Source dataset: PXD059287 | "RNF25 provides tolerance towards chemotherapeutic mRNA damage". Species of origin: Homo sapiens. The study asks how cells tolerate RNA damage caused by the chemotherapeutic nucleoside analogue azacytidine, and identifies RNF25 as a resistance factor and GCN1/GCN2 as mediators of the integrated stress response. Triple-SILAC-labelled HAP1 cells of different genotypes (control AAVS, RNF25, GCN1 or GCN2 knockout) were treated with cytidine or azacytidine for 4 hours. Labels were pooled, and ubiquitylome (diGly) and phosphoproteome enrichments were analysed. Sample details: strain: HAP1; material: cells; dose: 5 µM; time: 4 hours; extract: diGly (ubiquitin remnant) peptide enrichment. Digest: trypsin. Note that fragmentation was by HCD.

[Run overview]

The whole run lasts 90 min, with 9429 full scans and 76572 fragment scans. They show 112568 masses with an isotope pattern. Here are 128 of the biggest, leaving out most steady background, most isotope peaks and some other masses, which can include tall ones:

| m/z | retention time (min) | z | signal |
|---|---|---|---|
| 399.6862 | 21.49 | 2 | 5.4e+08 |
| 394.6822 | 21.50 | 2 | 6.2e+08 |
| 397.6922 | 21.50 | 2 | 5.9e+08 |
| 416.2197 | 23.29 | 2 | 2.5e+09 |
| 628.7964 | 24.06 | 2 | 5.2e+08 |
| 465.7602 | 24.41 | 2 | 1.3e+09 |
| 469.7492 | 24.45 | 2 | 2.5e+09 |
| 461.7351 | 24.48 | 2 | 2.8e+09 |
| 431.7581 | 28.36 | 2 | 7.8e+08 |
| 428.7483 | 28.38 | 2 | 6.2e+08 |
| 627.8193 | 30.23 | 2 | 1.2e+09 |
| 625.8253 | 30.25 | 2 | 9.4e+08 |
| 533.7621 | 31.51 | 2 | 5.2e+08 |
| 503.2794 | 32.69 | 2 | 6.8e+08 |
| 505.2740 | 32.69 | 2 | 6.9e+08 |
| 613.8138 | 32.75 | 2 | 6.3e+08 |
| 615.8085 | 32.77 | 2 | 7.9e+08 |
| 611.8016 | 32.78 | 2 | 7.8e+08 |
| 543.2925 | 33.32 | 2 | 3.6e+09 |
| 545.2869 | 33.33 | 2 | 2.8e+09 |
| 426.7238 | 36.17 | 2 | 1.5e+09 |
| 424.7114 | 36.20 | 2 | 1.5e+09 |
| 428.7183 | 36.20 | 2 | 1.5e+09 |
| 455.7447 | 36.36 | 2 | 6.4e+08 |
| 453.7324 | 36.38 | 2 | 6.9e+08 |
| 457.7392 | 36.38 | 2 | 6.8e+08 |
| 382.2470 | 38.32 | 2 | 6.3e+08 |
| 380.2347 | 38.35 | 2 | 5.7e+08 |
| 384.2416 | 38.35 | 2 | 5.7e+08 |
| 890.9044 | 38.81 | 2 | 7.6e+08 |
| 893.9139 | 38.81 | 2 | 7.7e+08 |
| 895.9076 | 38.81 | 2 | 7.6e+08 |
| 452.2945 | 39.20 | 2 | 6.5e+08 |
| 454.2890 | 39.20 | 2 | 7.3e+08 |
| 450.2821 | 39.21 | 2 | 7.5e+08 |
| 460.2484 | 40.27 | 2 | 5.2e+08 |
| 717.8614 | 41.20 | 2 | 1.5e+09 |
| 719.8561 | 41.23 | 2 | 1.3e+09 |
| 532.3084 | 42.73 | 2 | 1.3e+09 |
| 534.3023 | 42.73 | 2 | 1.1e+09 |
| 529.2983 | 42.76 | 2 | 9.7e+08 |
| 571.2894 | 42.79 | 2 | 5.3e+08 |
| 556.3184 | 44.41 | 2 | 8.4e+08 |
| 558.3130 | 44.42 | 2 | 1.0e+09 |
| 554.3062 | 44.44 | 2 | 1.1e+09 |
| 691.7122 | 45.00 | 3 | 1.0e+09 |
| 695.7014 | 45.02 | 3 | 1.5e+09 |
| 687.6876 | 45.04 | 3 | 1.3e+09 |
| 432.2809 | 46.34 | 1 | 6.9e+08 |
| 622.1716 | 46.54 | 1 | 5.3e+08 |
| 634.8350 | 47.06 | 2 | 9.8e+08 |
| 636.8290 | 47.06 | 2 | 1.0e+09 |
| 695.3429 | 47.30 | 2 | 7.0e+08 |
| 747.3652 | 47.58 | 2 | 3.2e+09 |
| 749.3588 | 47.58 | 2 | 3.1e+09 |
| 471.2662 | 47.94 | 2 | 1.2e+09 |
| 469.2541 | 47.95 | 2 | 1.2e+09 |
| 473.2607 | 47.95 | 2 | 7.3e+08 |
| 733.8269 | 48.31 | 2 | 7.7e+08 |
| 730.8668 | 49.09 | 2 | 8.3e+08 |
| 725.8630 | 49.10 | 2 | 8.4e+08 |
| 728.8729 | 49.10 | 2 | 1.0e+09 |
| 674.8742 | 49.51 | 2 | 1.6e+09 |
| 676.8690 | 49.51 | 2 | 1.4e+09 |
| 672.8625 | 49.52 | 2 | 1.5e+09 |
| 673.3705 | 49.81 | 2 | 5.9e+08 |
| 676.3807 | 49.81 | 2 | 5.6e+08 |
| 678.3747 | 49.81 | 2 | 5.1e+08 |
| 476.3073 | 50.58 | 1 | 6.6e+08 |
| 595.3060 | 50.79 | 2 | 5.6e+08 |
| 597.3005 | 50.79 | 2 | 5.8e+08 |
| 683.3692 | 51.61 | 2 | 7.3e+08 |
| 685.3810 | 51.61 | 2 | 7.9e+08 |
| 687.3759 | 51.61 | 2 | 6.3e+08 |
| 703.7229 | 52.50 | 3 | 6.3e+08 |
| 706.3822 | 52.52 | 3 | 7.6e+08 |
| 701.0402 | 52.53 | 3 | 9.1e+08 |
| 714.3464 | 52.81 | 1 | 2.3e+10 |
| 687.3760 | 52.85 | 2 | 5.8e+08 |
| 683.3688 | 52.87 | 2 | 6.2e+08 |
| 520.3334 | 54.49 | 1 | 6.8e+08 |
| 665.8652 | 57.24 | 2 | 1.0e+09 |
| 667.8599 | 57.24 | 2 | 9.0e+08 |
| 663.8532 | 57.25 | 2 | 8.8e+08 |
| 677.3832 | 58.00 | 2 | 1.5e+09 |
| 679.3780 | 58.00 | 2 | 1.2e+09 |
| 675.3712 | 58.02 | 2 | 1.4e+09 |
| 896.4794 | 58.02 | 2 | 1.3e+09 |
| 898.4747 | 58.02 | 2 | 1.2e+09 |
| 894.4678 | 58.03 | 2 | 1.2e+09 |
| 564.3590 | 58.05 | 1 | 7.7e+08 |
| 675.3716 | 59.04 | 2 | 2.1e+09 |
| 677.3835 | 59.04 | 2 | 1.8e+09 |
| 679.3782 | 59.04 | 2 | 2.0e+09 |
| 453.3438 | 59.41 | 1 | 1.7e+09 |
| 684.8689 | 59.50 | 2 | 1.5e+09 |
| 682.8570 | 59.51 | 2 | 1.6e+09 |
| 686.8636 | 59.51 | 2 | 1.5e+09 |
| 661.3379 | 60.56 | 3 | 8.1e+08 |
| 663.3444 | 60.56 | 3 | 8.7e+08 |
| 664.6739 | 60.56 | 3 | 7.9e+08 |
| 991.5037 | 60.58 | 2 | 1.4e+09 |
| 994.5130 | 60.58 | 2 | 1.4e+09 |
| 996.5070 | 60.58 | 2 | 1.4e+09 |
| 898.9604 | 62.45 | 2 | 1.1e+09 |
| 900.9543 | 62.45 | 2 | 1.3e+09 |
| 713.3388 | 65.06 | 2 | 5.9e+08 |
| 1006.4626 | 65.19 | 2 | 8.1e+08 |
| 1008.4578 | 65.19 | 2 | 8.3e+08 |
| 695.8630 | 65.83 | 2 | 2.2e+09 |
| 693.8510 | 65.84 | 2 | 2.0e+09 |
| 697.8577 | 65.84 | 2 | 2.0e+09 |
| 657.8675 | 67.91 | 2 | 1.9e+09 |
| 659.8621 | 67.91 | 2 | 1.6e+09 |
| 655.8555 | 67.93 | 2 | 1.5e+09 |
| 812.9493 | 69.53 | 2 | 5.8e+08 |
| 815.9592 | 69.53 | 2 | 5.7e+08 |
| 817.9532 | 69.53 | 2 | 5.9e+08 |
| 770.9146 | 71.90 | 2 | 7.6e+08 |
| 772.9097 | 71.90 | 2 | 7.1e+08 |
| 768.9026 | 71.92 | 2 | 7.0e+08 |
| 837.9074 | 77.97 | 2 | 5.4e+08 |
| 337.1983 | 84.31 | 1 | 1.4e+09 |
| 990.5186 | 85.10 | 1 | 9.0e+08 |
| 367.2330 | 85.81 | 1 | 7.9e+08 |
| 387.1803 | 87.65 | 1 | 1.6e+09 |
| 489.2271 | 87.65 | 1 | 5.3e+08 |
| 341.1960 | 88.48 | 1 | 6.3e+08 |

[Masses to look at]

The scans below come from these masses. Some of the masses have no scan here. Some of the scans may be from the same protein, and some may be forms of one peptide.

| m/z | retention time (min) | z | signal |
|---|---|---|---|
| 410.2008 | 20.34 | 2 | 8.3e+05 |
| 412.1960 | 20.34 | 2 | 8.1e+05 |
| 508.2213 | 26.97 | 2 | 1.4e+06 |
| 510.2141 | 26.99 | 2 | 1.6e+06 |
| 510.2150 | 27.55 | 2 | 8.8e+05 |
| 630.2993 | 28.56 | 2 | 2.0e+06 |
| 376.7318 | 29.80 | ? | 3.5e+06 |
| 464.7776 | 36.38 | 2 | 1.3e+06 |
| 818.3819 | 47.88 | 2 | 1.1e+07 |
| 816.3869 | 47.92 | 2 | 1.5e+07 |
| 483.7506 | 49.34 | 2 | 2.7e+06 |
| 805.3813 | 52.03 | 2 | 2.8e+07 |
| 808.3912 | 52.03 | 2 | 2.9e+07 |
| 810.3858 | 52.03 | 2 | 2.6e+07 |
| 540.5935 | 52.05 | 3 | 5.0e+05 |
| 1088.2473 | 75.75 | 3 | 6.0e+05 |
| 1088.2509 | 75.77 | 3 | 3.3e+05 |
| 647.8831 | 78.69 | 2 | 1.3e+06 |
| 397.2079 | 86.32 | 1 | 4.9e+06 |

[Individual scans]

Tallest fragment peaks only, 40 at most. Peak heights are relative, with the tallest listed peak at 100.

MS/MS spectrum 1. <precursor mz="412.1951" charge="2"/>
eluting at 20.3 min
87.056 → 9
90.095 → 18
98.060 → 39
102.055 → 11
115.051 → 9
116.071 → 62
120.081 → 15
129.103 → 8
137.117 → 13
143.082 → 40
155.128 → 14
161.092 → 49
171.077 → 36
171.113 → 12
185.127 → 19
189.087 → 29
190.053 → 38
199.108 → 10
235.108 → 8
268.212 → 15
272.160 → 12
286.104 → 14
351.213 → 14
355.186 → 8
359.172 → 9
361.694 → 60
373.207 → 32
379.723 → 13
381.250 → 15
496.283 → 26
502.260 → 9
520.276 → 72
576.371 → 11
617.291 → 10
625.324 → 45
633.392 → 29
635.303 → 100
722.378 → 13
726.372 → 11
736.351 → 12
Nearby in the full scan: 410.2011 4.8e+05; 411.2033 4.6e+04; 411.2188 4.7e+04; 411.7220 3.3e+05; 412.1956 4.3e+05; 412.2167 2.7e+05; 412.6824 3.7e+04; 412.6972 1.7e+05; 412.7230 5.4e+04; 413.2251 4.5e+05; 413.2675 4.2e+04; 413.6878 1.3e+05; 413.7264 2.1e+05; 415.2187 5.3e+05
Fragment matches:
- 120.081: immonium F
- 161.092: a2
- 171.077: b2-H2O
- 185.127: y1
- 189.087: b2
- 272.160: y2
- 286.104: b3-H2O
- 373.207: y3
- 520.276: y4
- 617.291: y5-H2O
- 635.303: y5
- 736.351: y6
Suggested sequence: STDFTSR(+10.01) (confidence 0.99)
Protein: ATP-dependent RNA helicase DHX15 (DHX15, O43143)

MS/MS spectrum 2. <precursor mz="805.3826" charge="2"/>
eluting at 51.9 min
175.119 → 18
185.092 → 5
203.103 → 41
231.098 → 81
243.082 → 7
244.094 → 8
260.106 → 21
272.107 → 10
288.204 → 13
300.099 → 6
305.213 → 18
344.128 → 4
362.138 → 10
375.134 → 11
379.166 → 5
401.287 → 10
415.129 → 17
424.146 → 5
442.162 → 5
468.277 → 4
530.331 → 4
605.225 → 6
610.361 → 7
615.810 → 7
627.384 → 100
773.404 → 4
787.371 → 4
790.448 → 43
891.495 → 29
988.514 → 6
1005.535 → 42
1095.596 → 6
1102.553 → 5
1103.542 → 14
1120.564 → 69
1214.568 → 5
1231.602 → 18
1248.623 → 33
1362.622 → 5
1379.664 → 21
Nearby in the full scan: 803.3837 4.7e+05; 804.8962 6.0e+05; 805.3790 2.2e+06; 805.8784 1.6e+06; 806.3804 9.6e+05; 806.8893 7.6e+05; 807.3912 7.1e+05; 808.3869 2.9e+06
Fragment matches:
- 175.119: y1
- 203.103: a2
- 231.098: b2
- 244.094: internal QD
- 260.106: internal MQ
- 288.204: y2
- 344.128: b3-H2O
- 362.138: b3
- 375.134: internal MQD
- 401.287: y3
- 530.331: y4
- 605.225: b5
- 610.361: y5-NH3
- 615.810: y10-H2O++
- 627.384: y5
- 790.448: y6
- 891.495: y7
- 988.514: y8-NH3
- 1005.535: y8
- 1102.553: y9-H2O
- 1103.542: y9-NH3
- 1120.564: y9
- 1231.602: y10-NH3
- 1248.623: y10
- 1379.664: y11
Suggested sequence: TEMQDNTYPEILR (confidence 0.99)
Protein: ATP-dependent RNA helicase DHX15 (DHX15, O43143)

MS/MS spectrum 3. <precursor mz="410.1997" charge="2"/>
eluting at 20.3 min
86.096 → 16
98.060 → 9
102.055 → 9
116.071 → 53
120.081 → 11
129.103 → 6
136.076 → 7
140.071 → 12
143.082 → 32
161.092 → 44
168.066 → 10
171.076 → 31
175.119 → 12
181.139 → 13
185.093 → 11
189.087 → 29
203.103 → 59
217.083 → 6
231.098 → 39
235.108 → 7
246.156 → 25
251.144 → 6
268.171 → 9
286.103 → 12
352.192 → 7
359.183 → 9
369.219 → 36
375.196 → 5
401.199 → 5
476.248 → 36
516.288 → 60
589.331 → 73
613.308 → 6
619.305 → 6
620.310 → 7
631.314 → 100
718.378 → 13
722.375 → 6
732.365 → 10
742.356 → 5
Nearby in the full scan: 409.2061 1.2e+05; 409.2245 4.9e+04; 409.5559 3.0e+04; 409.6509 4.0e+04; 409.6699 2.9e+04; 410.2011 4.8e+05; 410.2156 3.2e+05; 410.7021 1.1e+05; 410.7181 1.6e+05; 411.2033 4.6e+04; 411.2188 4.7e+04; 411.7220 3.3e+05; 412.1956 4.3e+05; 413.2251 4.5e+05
Relative to scan 1, the neutral mass is about 3.99 Da lighter. Shared peaks include scan 1's b2. Shifted by that mass: scan 1's y1 to 181.139, y2 to 268.171, y3 to 369.219, y4 to 516.288, y5 to 631.314.
Fragment matches:
- 120.081: immonium F
- 161.092: a2
- 171.076: b2-H2O
- 181.139: y1
- 189.087: b2
- 217.083: internal TD
- 251.144: y2-NH3
- 268.171: y2
- 286.103: b3-H2O
- 352.192: y3-NH3
- 369.219: y3
- 401.199: precursor-H2O++
- 516.288: y4
- 613.308: y5-H2O
- 631.314: y5
- 732.365: y6
Suggested sequence: STDFTSR(+6.02) (confidence 0.99)
Protein: ATP-dependent RNA helicase DHX15 (DHX15, O43143)

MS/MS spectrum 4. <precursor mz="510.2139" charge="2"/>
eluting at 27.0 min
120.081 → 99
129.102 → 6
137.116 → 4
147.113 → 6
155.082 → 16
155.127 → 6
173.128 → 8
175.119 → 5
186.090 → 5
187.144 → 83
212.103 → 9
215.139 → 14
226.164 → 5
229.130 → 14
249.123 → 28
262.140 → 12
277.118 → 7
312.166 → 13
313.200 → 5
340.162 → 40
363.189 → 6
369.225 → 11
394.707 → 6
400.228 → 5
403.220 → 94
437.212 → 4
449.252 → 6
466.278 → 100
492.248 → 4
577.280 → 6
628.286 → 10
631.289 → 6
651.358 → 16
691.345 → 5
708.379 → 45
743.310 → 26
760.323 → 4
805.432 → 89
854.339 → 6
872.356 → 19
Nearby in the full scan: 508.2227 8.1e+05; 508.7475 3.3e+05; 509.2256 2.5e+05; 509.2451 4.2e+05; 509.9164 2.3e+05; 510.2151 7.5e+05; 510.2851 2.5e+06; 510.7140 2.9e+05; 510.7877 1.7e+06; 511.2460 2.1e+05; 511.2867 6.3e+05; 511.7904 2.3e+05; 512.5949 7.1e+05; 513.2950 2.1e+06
Fragment matches:
- 120.081: immonium F
- 137.116: y1-H2O
- 155.127: y1
- 226.164: y2
- 249.123: a2
- 277.118: b2
- 313.200: y3
- 400.228: y4
- 628.286: y5
- 743.310: y6
- 854.339: y7-H2O
- 872.356: y7
Suggested sequence: FEDC[+125.0477]SSAK[+8.0142] (confidence 0.90)
Protein: ATP-dependent RNA helicase DHX15 (DHX15, O43143)

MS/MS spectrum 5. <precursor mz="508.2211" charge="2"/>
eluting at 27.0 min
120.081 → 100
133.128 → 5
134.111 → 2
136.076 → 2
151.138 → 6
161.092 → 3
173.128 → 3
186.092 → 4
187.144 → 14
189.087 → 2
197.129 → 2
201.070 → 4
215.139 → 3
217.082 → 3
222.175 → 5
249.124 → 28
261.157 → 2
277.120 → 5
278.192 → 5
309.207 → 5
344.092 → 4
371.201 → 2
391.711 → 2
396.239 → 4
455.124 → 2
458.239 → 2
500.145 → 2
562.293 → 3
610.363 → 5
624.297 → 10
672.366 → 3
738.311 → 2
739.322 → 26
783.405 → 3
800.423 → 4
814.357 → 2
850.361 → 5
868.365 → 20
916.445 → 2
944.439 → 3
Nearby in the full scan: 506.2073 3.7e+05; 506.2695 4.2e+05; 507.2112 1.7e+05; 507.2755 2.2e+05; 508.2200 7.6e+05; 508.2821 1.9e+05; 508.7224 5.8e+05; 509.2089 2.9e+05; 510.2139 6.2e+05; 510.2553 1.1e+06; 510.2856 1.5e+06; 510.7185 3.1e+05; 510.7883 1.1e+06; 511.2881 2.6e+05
Relative to scan 4, the neutral mass is about 3.99 Da lighter. Shared peaks include that scan's b2. Shifted by that mass: that scan's y1 to 151.138, y2 to 222.175, y3 to 309.207, y4 to 396.239, y5 to 624.297.
Fragment matches:
- 120.081: immonium F
- 133.128: y1-H2O
- 134.111: y1-NH3
- 151.138: y1
- 222.175: y2
- 249.124: a2
- 277.120: b2
- 309.207: y3
- 344.092: internal DC[+125.0477]
- 396.239: y4
- 624.297: y5
- 739.322: y6
- 850.361: y7-H2O
- 868.365: y7
Suggested sequence: FEDC[+125.0477]SSAK[+4.0251] (confidence 0.90)
Protein: ATP-dependent RNA helicase DHX15 (DHX15, O43143)

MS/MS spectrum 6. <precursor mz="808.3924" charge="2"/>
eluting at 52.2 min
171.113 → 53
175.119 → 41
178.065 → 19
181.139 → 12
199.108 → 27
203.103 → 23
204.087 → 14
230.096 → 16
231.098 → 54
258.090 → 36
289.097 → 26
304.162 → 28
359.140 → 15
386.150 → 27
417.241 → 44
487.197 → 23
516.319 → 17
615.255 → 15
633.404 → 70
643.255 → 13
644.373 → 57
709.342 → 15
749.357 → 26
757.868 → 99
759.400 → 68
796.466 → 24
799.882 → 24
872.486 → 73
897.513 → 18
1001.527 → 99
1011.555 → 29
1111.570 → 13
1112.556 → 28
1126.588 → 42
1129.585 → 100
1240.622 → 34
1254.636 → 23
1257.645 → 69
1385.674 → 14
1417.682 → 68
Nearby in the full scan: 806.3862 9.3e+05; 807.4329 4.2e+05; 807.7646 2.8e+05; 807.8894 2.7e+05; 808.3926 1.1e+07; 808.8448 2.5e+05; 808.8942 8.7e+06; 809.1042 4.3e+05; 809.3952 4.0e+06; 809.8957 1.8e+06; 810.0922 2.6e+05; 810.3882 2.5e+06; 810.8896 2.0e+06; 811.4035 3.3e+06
Compared with scan 2, this peptide measures about 6.02 Da heavier. Shared peaks include that scan's b2. Moved by the same mass: scan 2's y1 to 181.139, y5 to 633.404, y6 to 796.466, y7 to 897.513, y8 to 1011.555.
Fragment matches:
- 181.139: y1
- 203.103: a2
- 231.098: b2
- 633.404: y5
- 749.357: y12-NH3++
- 757.868: y12++
- 796.466: y6
- 799.882: precursor-NH3++
- 897.513: y7
- 1011.555: y8
- 1126.588: y9
- 1254.636: y10
- 1385.674: y11
Suggested sequence: TEMQDNTYPEILR(+6.02) (confidence 0.99)
Protein: ATP-dependent RNA helicase DHX15 (DHX15, O43143)

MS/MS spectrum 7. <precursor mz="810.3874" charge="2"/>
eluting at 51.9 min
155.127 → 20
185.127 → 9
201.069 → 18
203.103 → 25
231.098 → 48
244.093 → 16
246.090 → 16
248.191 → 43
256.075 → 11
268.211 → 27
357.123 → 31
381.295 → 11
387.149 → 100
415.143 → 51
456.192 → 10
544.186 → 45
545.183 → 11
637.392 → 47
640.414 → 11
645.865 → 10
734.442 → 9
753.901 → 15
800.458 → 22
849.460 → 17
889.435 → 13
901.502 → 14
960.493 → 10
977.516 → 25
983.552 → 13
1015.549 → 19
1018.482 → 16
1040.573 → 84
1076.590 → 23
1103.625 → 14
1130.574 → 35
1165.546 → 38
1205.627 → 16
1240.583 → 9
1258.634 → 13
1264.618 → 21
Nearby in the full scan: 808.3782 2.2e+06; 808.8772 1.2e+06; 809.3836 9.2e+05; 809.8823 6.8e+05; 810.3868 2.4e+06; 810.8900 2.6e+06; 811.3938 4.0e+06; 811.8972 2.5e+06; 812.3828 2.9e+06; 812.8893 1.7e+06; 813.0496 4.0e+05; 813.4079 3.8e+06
Compared with scan 2, this peptide measures about 10.01 Da heavier. Shared peaks include scan 2's b2. Moved by the same mass: that scan's y1 to 185.127, y5 to 637.392, y6 to 800.458, y7 to 901.502, y8 to 1015.549.
Fragment matches:
- 185.127: y1
- 203.103: a2
- 231.098: b2
- 637.392: y5
- 800.458: y6
- 901.502: y7
- 1015.549: y8
- 1130.574: y9
- 1258.634: y10
Suggested sequence: TEMQDNTYPEILR(+10.01) (confidence 0.99)
Protein: ATP-dependent RNA helicase DHX15 (DHX15, O43143)

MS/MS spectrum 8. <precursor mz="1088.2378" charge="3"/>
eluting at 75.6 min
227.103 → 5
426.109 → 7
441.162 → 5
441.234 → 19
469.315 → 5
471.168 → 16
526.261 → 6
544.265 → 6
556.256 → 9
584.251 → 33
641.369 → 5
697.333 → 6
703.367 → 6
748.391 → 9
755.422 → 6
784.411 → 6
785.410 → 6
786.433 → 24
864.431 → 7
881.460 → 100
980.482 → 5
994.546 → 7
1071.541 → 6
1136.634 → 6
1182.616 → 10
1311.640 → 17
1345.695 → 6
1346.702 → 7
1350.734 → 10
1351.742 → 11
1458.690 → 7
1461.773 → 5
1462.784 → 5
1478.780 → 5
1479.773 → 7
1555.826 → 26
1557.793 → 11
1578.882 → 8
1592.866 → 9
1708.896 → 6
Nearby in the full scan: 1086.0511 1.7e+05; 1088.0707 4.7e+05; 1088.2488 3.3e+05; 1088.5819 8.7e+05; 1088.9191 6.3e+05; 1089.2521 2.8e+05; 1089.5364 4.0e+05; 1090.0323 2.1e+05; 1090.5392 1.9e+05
Fragment matches:
- 227.103: internal PE
- 441.162: b4-H2O
- 441.234: y7++
- 469.315: internal IK(+114.04)I
- 784.411: y6
- 864.431: y7-NH3
- 881.460: y7
- 994.546: y8
- 1182.616: y10
- 1345.695: y11
- 1346.702: y11 iso1
- 1555.826: y13
Suggested sequence: EVDDLGPEVGDIK(+114.04)IIPLYSTLPPQQQQR (confidence 0.60)
Protein: ATP-dependent RNA helicase DHX15 (DHX15, O43143), if the peptide is right

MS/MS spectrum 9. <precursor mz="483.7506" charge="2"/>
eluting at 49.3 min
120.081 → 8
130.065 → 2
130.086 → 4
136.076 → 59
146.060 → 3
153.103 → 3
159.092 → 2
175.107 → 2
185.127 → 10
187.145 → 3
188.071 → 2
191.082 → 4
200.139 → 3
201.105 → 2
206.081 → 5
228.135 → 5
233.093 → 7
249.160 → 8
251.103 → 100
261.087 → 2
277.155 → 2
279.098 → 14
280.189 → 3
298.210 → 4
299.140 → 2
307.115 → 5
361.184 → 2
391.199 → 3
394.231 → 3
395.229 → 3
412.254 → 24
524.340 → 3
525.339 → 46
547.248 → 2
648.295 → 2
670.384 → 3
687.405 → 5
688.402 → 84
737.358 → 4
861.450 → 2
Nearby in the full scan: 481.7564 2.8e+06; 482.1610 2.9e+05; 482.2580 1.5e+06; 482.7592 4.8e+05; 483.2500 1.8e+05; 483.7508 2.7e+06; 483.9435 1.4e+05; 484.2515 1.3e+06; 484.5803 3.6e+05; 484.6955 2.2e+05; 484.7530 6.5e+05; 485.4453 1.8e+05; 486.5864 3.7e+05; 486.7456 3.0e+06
Fragment matches:
- 136.076: immonium Y
- 185.127: y1
- 200.139: internal IN-CO
- 228.135: internal IN
- 249.160: internal YI-CO
- 251.103: a2
- 261.087: b2-H2O
- 277.155: internal YI
- 279.098: b2
- 298.210: y2
- 391.199: internal YIN
- 395.229: y3-NH3
- 412.254: y3
- 525.339: y4
- 688.402: y5
Suggested sequence: DYYINIR(+10.01) (confidence 0.99)
Protein: ATP-dependent RNA helicase DHX15 (DHX15, O43143)

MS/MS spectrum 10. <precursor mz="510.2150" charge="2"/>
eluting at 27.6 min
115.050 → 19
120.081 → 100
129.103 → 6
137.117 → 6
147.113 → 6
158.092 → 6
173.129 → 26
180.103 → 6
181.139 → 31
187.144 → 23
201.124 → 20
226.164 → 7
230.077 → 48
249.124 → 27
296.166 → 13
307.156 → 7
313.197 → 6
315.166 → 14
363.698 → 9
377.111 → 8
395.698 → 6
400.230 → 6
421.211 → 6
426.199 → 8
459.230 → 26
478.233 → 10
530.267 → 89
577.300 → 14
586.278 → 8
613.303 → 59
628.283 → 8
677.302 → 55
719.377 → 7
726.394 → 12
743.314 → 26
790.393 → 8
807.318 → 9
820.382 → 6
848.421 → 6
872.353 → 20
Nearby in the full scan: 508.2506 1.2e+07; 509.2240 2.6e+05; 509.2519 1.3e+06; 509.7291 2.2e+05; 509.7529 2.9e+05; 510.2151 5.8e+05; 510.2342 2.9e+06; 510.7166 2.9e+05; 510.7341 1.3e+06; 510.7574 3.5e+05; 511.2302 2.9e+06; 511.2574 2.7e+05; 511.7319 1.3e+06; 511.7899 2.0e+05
Same precursor as scan 4. Recurring here: that scan's y2, y3, y4, y5, y6 and y7.
Fragment matches:
- 120.081: immonium F
- 137.117: y1-H2O
- 226.164: y2
- 249.124: a2
- 296.166: y3-NH3
- 313.197: y3
- 400.230: y4
- 628.283: y5
- 743.314: y6
- 872.353: y7
Suggested sequence: FEDC[+125.0477]SSAK[+8.0142] (confidence 0.90)
Protein: ATP-dependent RNA helicase DHX15 (DHX15, O43143)

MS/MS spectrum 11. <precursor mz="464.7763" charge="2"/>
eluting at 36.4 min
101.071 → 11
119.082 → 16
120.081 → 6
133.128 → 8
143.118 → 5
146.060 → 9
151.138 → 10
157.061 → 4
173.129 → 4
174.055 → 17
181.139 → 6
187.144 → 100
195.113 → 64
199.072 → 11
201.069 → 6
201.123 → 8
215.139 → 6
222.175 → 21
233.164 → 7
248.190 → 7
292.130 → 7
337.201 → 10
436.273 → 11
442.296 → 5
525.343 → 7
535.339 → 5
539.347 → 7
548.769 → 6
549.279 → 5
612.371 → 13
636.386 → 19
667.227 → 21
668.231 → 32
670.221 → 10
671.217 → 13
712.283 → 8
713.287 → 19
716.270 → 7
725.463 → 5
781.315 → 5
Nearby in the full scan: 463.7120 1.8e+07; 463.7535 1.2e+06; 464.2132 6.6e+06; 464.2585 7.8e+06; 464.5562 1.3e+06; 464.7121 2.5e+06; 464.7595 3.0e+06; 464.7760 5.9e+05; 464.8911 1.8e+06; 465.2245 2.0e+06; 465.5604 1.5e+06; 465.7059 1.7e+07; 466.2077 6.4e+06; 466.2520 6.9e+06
Fragment matches:
- 120.081: immonium F
- 133.128: y1-H2O
- 151.138: y1
- 233.164: a2
- 248.190: y2
- 442.296: y4
- 539.347: y5
Suggested sequence: IFEPPPPK(+4.03) (confidence 0.75)
Protein: ATP-dependent RNA helicase DHX15 (DHX15, O43143), if the peptide is right

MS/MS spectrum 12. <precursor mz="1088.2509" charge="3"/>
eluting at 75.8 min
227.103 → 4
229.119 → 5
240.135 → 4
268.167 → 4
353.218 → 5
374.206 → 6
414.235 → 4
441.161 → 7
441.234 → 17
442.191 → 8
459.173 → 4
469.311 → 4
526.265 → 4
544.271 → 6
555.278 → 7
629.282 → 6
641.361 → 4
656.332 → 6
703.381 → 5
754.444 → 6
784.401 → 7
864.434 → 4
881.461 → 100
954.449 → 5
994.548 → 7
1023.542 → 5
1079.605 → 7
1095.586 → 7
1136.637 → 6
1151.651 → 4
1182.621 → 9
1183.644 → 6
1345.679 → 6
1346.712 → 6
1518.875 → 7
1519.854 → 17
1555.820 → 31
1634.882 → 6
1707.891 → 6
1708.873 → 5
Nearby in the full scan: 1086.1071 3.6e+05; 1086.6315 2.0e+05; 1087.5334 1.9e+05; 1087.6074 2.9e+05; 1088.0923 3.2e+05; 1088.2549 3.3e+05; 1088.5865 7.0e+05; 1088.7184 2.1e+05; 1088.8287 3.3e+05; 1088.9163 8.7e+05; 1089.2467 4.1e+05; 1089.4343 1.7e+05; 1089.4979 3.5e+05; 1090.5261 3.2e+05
Fragment matches:
- 227.103: internal PE
- 229.119: b2
- 268.167: internal LGP
- 374.206: internal PLY
- 441.161: b4-H2O
- 441.234: y7++
- 459.173: b4
- 469.311: internal IK(+114.04)I
- 629.282: b6
- 784.401: y6
- 864.434: y7-NH3
- 881.461: y7
- 954.449: b9
- 994.548: y8
- 1095.586: y9
- 1182.621: y10
- 1345.679: y11
- 1555.820: y13
- 1707.891: b15
Suggested sequence: EVDDLGPEVGDIK(+114.04)IIPLYSTLPPQQQQR (confidence 0.90)
Protein: ATP-dependent RNA helicase DHX15 (DHX15, O43143)

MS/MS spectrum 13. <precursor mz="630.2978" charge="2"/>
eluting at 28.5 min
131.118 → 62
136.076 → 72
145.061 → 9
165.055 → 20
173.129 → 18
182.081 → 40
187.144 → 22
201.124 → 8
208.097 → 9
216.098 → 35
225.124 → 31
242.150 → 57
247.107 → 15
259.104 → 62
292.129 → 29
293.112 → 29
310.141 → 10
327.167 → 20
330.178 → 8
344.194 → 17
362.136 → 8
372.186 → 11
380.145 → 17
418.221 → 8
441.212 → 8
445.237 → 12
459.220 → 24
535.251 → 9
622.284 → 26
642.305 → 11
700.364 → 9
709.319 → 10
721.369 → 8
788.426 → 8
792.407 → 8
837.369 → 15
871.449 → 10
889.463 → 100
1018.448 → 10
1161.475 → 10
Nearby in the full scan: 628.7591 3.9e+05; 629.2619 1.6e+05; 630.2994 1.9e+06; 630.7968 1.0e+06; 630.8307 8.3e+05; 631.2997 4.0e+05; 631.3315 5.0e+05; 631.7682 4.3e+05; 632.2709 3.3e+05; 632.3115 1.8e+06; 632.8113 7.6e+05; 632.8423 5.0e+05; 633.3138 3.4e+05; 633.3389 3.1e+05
Fragment matches:
- 136.076: immonium Y
- 182.081: y1
- 225.124: b2-NH3
- 242.150: b2
- 292.129: y2-H2O
- 293.112: y2-NH3
- 310.141: y2
- 380.145: y3-NH3
- 441.212: internal SK(+114.04)E-H2O
- 459.220: internal SK(+114.04)E
- 535.251: internal K(+114.04)EY
- 622.284: internal SK(+114.04)EY
- 700.364: b5
- 1018.448: y7
Suggested sequence: LQSK(+114.04)EYSQY (confidence 0.99)
Protein: ATP-dependent RNA helicase DHX15 (DHX15, O43143)
Apparently also in the isolation window: SGNIPAGTTVDTK [z=2] - b2 145.061, b3 259.104, b4 372.186, y7 721.369, y8 792.407, y9 889.463

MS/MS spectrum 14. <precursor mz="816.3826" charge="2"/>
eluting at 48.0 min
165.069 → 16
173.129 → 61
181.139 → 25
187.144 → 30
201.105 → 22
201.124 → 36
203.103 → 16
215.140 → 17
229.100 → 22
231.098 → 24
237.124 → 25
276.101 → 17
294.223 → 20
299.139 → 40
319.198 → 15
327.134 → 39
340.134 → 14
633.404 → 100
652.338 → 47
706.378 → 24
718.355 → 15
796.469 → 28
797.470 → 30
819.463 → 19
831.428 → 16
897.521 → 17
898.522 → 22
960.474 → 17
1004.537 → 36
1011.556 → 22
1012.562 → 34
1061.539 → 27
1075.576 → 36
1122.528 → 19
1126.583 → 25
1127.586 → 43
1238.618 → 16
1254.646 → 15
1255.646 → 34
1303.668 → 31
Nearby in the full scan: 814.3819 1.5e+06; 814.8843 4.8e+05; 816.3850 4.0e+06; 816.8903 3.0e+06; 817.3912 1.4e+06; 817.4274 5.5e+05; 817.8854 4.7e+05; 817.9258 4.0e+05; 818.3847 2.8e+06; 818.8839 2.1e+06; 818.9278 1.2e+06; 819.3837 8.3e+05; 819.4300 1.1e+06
Against scan 6, the neutral mass is about 15.98 Da heavier. Recurring here: scan 6's b2, y1, y5, y6, y7, y8, y9 and y10.
Fragment matches:
- 181.139: y1
- 203.103: a2
- 231.098: b2
- 294.223: y2
- 633.404: y5
- 796.469: y6
- 897.521: y7
- 1011.556: y8
- 1126.583: y9
- 1254.646: y10
Suggested sequence: TEM(+15.99)QDNTYPEILR(+6.02) (confidence 0.90)
Protein: ATP-dependent RNA helicase DHX15 (DHX15, O43143)

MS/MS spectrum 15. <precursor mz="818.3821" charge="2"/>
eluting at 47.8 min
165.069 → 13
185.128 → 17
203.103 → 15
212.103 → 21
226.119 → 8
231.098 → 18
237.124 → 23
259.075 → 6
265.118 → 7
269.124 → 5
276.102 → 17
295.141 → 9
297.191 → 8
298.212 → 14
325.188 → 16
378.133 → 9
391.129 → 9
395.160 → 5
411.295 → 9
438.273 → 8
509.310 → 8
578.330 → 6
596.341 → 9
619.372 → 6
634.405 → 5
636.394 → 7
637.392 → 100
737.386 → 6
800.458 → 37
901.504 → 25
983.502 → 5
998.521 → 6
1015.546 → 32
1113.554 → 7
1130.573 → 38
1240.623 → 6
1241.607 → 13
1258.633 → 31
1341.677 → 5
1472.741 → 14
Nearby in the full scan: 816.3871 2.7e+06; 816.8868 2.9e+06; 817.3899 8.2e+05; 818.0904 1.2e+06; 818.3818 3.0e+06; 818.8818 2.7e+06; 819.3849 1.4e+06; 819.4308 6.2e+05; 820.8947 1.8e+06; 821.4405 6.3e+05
Compared with scan 7, the neutral mass is about 15.99 Da heavier. Shared peaks include scan 7's b2, y1, y5, y6, y7, y8, y9 and y10.
Fragment matches:
- 185.128: y1
- 203.103: a2
- 231.098: b2
- 237.124: internal TY-CO
- 265.118: internal TY
- 276.102: internal M(+15.99)Q
- 298.212: y2
- 378.133: b3
- 391.129: internal M(+15.99)QD
- 411.295: y3
- 637.392: y5
- 800.458: y6
- 901.504: y7
- 998.521: y8-NH3
- 1015.546: y8
- 1113.554: y9-NH3
- 1130.573: y9
- 1240.623: y10-H2O
- 1241.607: y10-NH3
- 1258.633: y10
- 1341.677: y11-CH4SO
Suggested sequence: TEM(+15.99)QDNTYPEILR(+10.01) (confidence 0.99)
Protein: ATP-dependent RNA helicase DHX15 (DHX15, O43143)

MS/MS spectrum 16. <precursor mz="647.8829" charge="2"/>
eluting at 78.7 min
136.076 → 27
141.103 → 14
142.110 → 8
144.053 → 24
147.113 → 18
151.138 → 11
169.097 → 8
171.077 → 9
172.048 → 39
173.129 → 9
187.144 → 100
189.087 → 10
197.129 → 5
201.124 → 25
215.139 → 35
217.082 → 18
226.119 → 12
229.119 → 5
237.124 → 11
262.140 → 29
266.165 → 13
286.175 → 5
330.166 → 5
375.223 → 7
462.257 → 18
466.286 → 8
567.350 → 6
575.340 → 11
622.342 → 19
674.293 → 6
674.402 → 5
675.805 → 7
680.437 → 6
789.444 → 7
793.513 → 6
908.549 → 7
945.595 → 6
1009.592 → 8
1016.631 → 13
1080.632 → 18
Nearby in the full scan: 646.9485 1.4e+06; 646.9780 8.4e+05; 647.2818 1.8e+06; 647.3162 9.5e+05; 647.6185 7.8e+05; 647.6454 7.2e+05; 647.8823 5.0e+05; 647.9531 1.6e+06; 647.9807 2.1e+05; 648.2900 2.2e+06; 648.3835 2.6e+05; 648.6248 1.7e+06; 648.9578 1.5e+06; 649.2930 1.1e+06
Fragment matches:
- 151.138: y1
- 187.144: a2
- 197.129: b2-H2O
- 215.139: b2
- 286.175: b3
- 330.166: internal TDI
- 567.350: y5
- 680.437: y6
- 793.513: y7
- 908.549: y8
- 945.595: y9-CH4SO
- 1009.592: y9
- 1016.631: y10-CH4SO
- 1080.632: y10
Suggested sequence: TLATDILM(+15.99)GVLK(+4.03) (confidence 0.99)
Protein: ATP-dependent RNA helicase DHX15 (DHX15, O43143)

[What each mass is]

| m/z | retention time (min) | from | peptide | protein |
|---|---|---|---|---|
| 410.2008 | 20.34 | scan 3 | STDFTSR(+6.02) | DHX15 |
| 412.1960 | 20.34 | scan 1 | STDFTSR(+10.01) | DHX15 |
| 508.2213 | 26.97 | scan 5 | FEDC[+125.0477]SSAK[+4.0251] | DHX15 |
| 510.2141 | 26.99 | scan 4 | FEDC[+125.0477]SSAK[+8.0142] | DHX15 |
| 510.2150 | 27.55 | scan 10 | FEDC[+125.0477]SSAK[+8.0142] | DHX15 |
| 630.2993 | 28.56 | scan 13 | LQSK(+114.04)EYSQY | DHX15 |
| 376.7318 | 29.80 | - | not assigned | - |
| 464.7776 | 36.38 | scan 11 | IFEPPPPK(+4.03) (uncertain) | DHX15, if the peptide is right |
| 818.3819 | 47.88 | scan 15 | TEM(+15.99)QDNTYPEILR(+10.01) | DHX15 |
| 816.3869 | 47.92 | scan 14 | TEM(+15.99)QDNTYPEILR(+6.02) | DHX15 |
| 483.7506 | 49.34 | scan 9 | DYYINIR(+10.01) | DHX15 |
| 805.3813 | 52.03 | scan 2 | TEMQDNTYPEILR | DHX15 |
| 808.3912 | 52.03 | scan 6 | TEMQDNTYPEILR(+6.02) | DHX15 |
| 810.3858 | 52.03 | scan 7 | TEMQDNTYPEILR(+10.01) | DHX15 |
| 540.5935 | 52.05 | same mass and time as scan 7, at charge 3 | TEMQDNTYPEILR(+10.01) | DHX15 |
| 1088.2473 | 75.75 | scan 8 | EVDDLGPEVGDIK(+114.04)IIPLYSTLPPQQQQR (uncertain) | DHX15, if the peptide is right |
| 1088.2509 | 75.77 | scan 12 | EVDDLGPEVGDIK(+114.04)IIPLYSTLPPQQQQR | DHX15 |
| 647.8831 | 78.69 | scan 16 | TLATDILM(+15.99)GVLK(+4.03) | DHX15 |
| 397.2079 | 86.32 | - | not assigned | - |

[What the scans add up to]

- Scans 1, 2, 3, 4, 5, 6, 7, 9, 10, 12, 13, 14, 15 and 16: 7 peptides of ATP-dependent RNA helicase DHX15 (DHX15, O43143). These scans cover residues 223-230, 266-277, 372-399, 492-504, 677-690 and 787-795 of its 795 residues. Scans 8 and 11 may belong here too.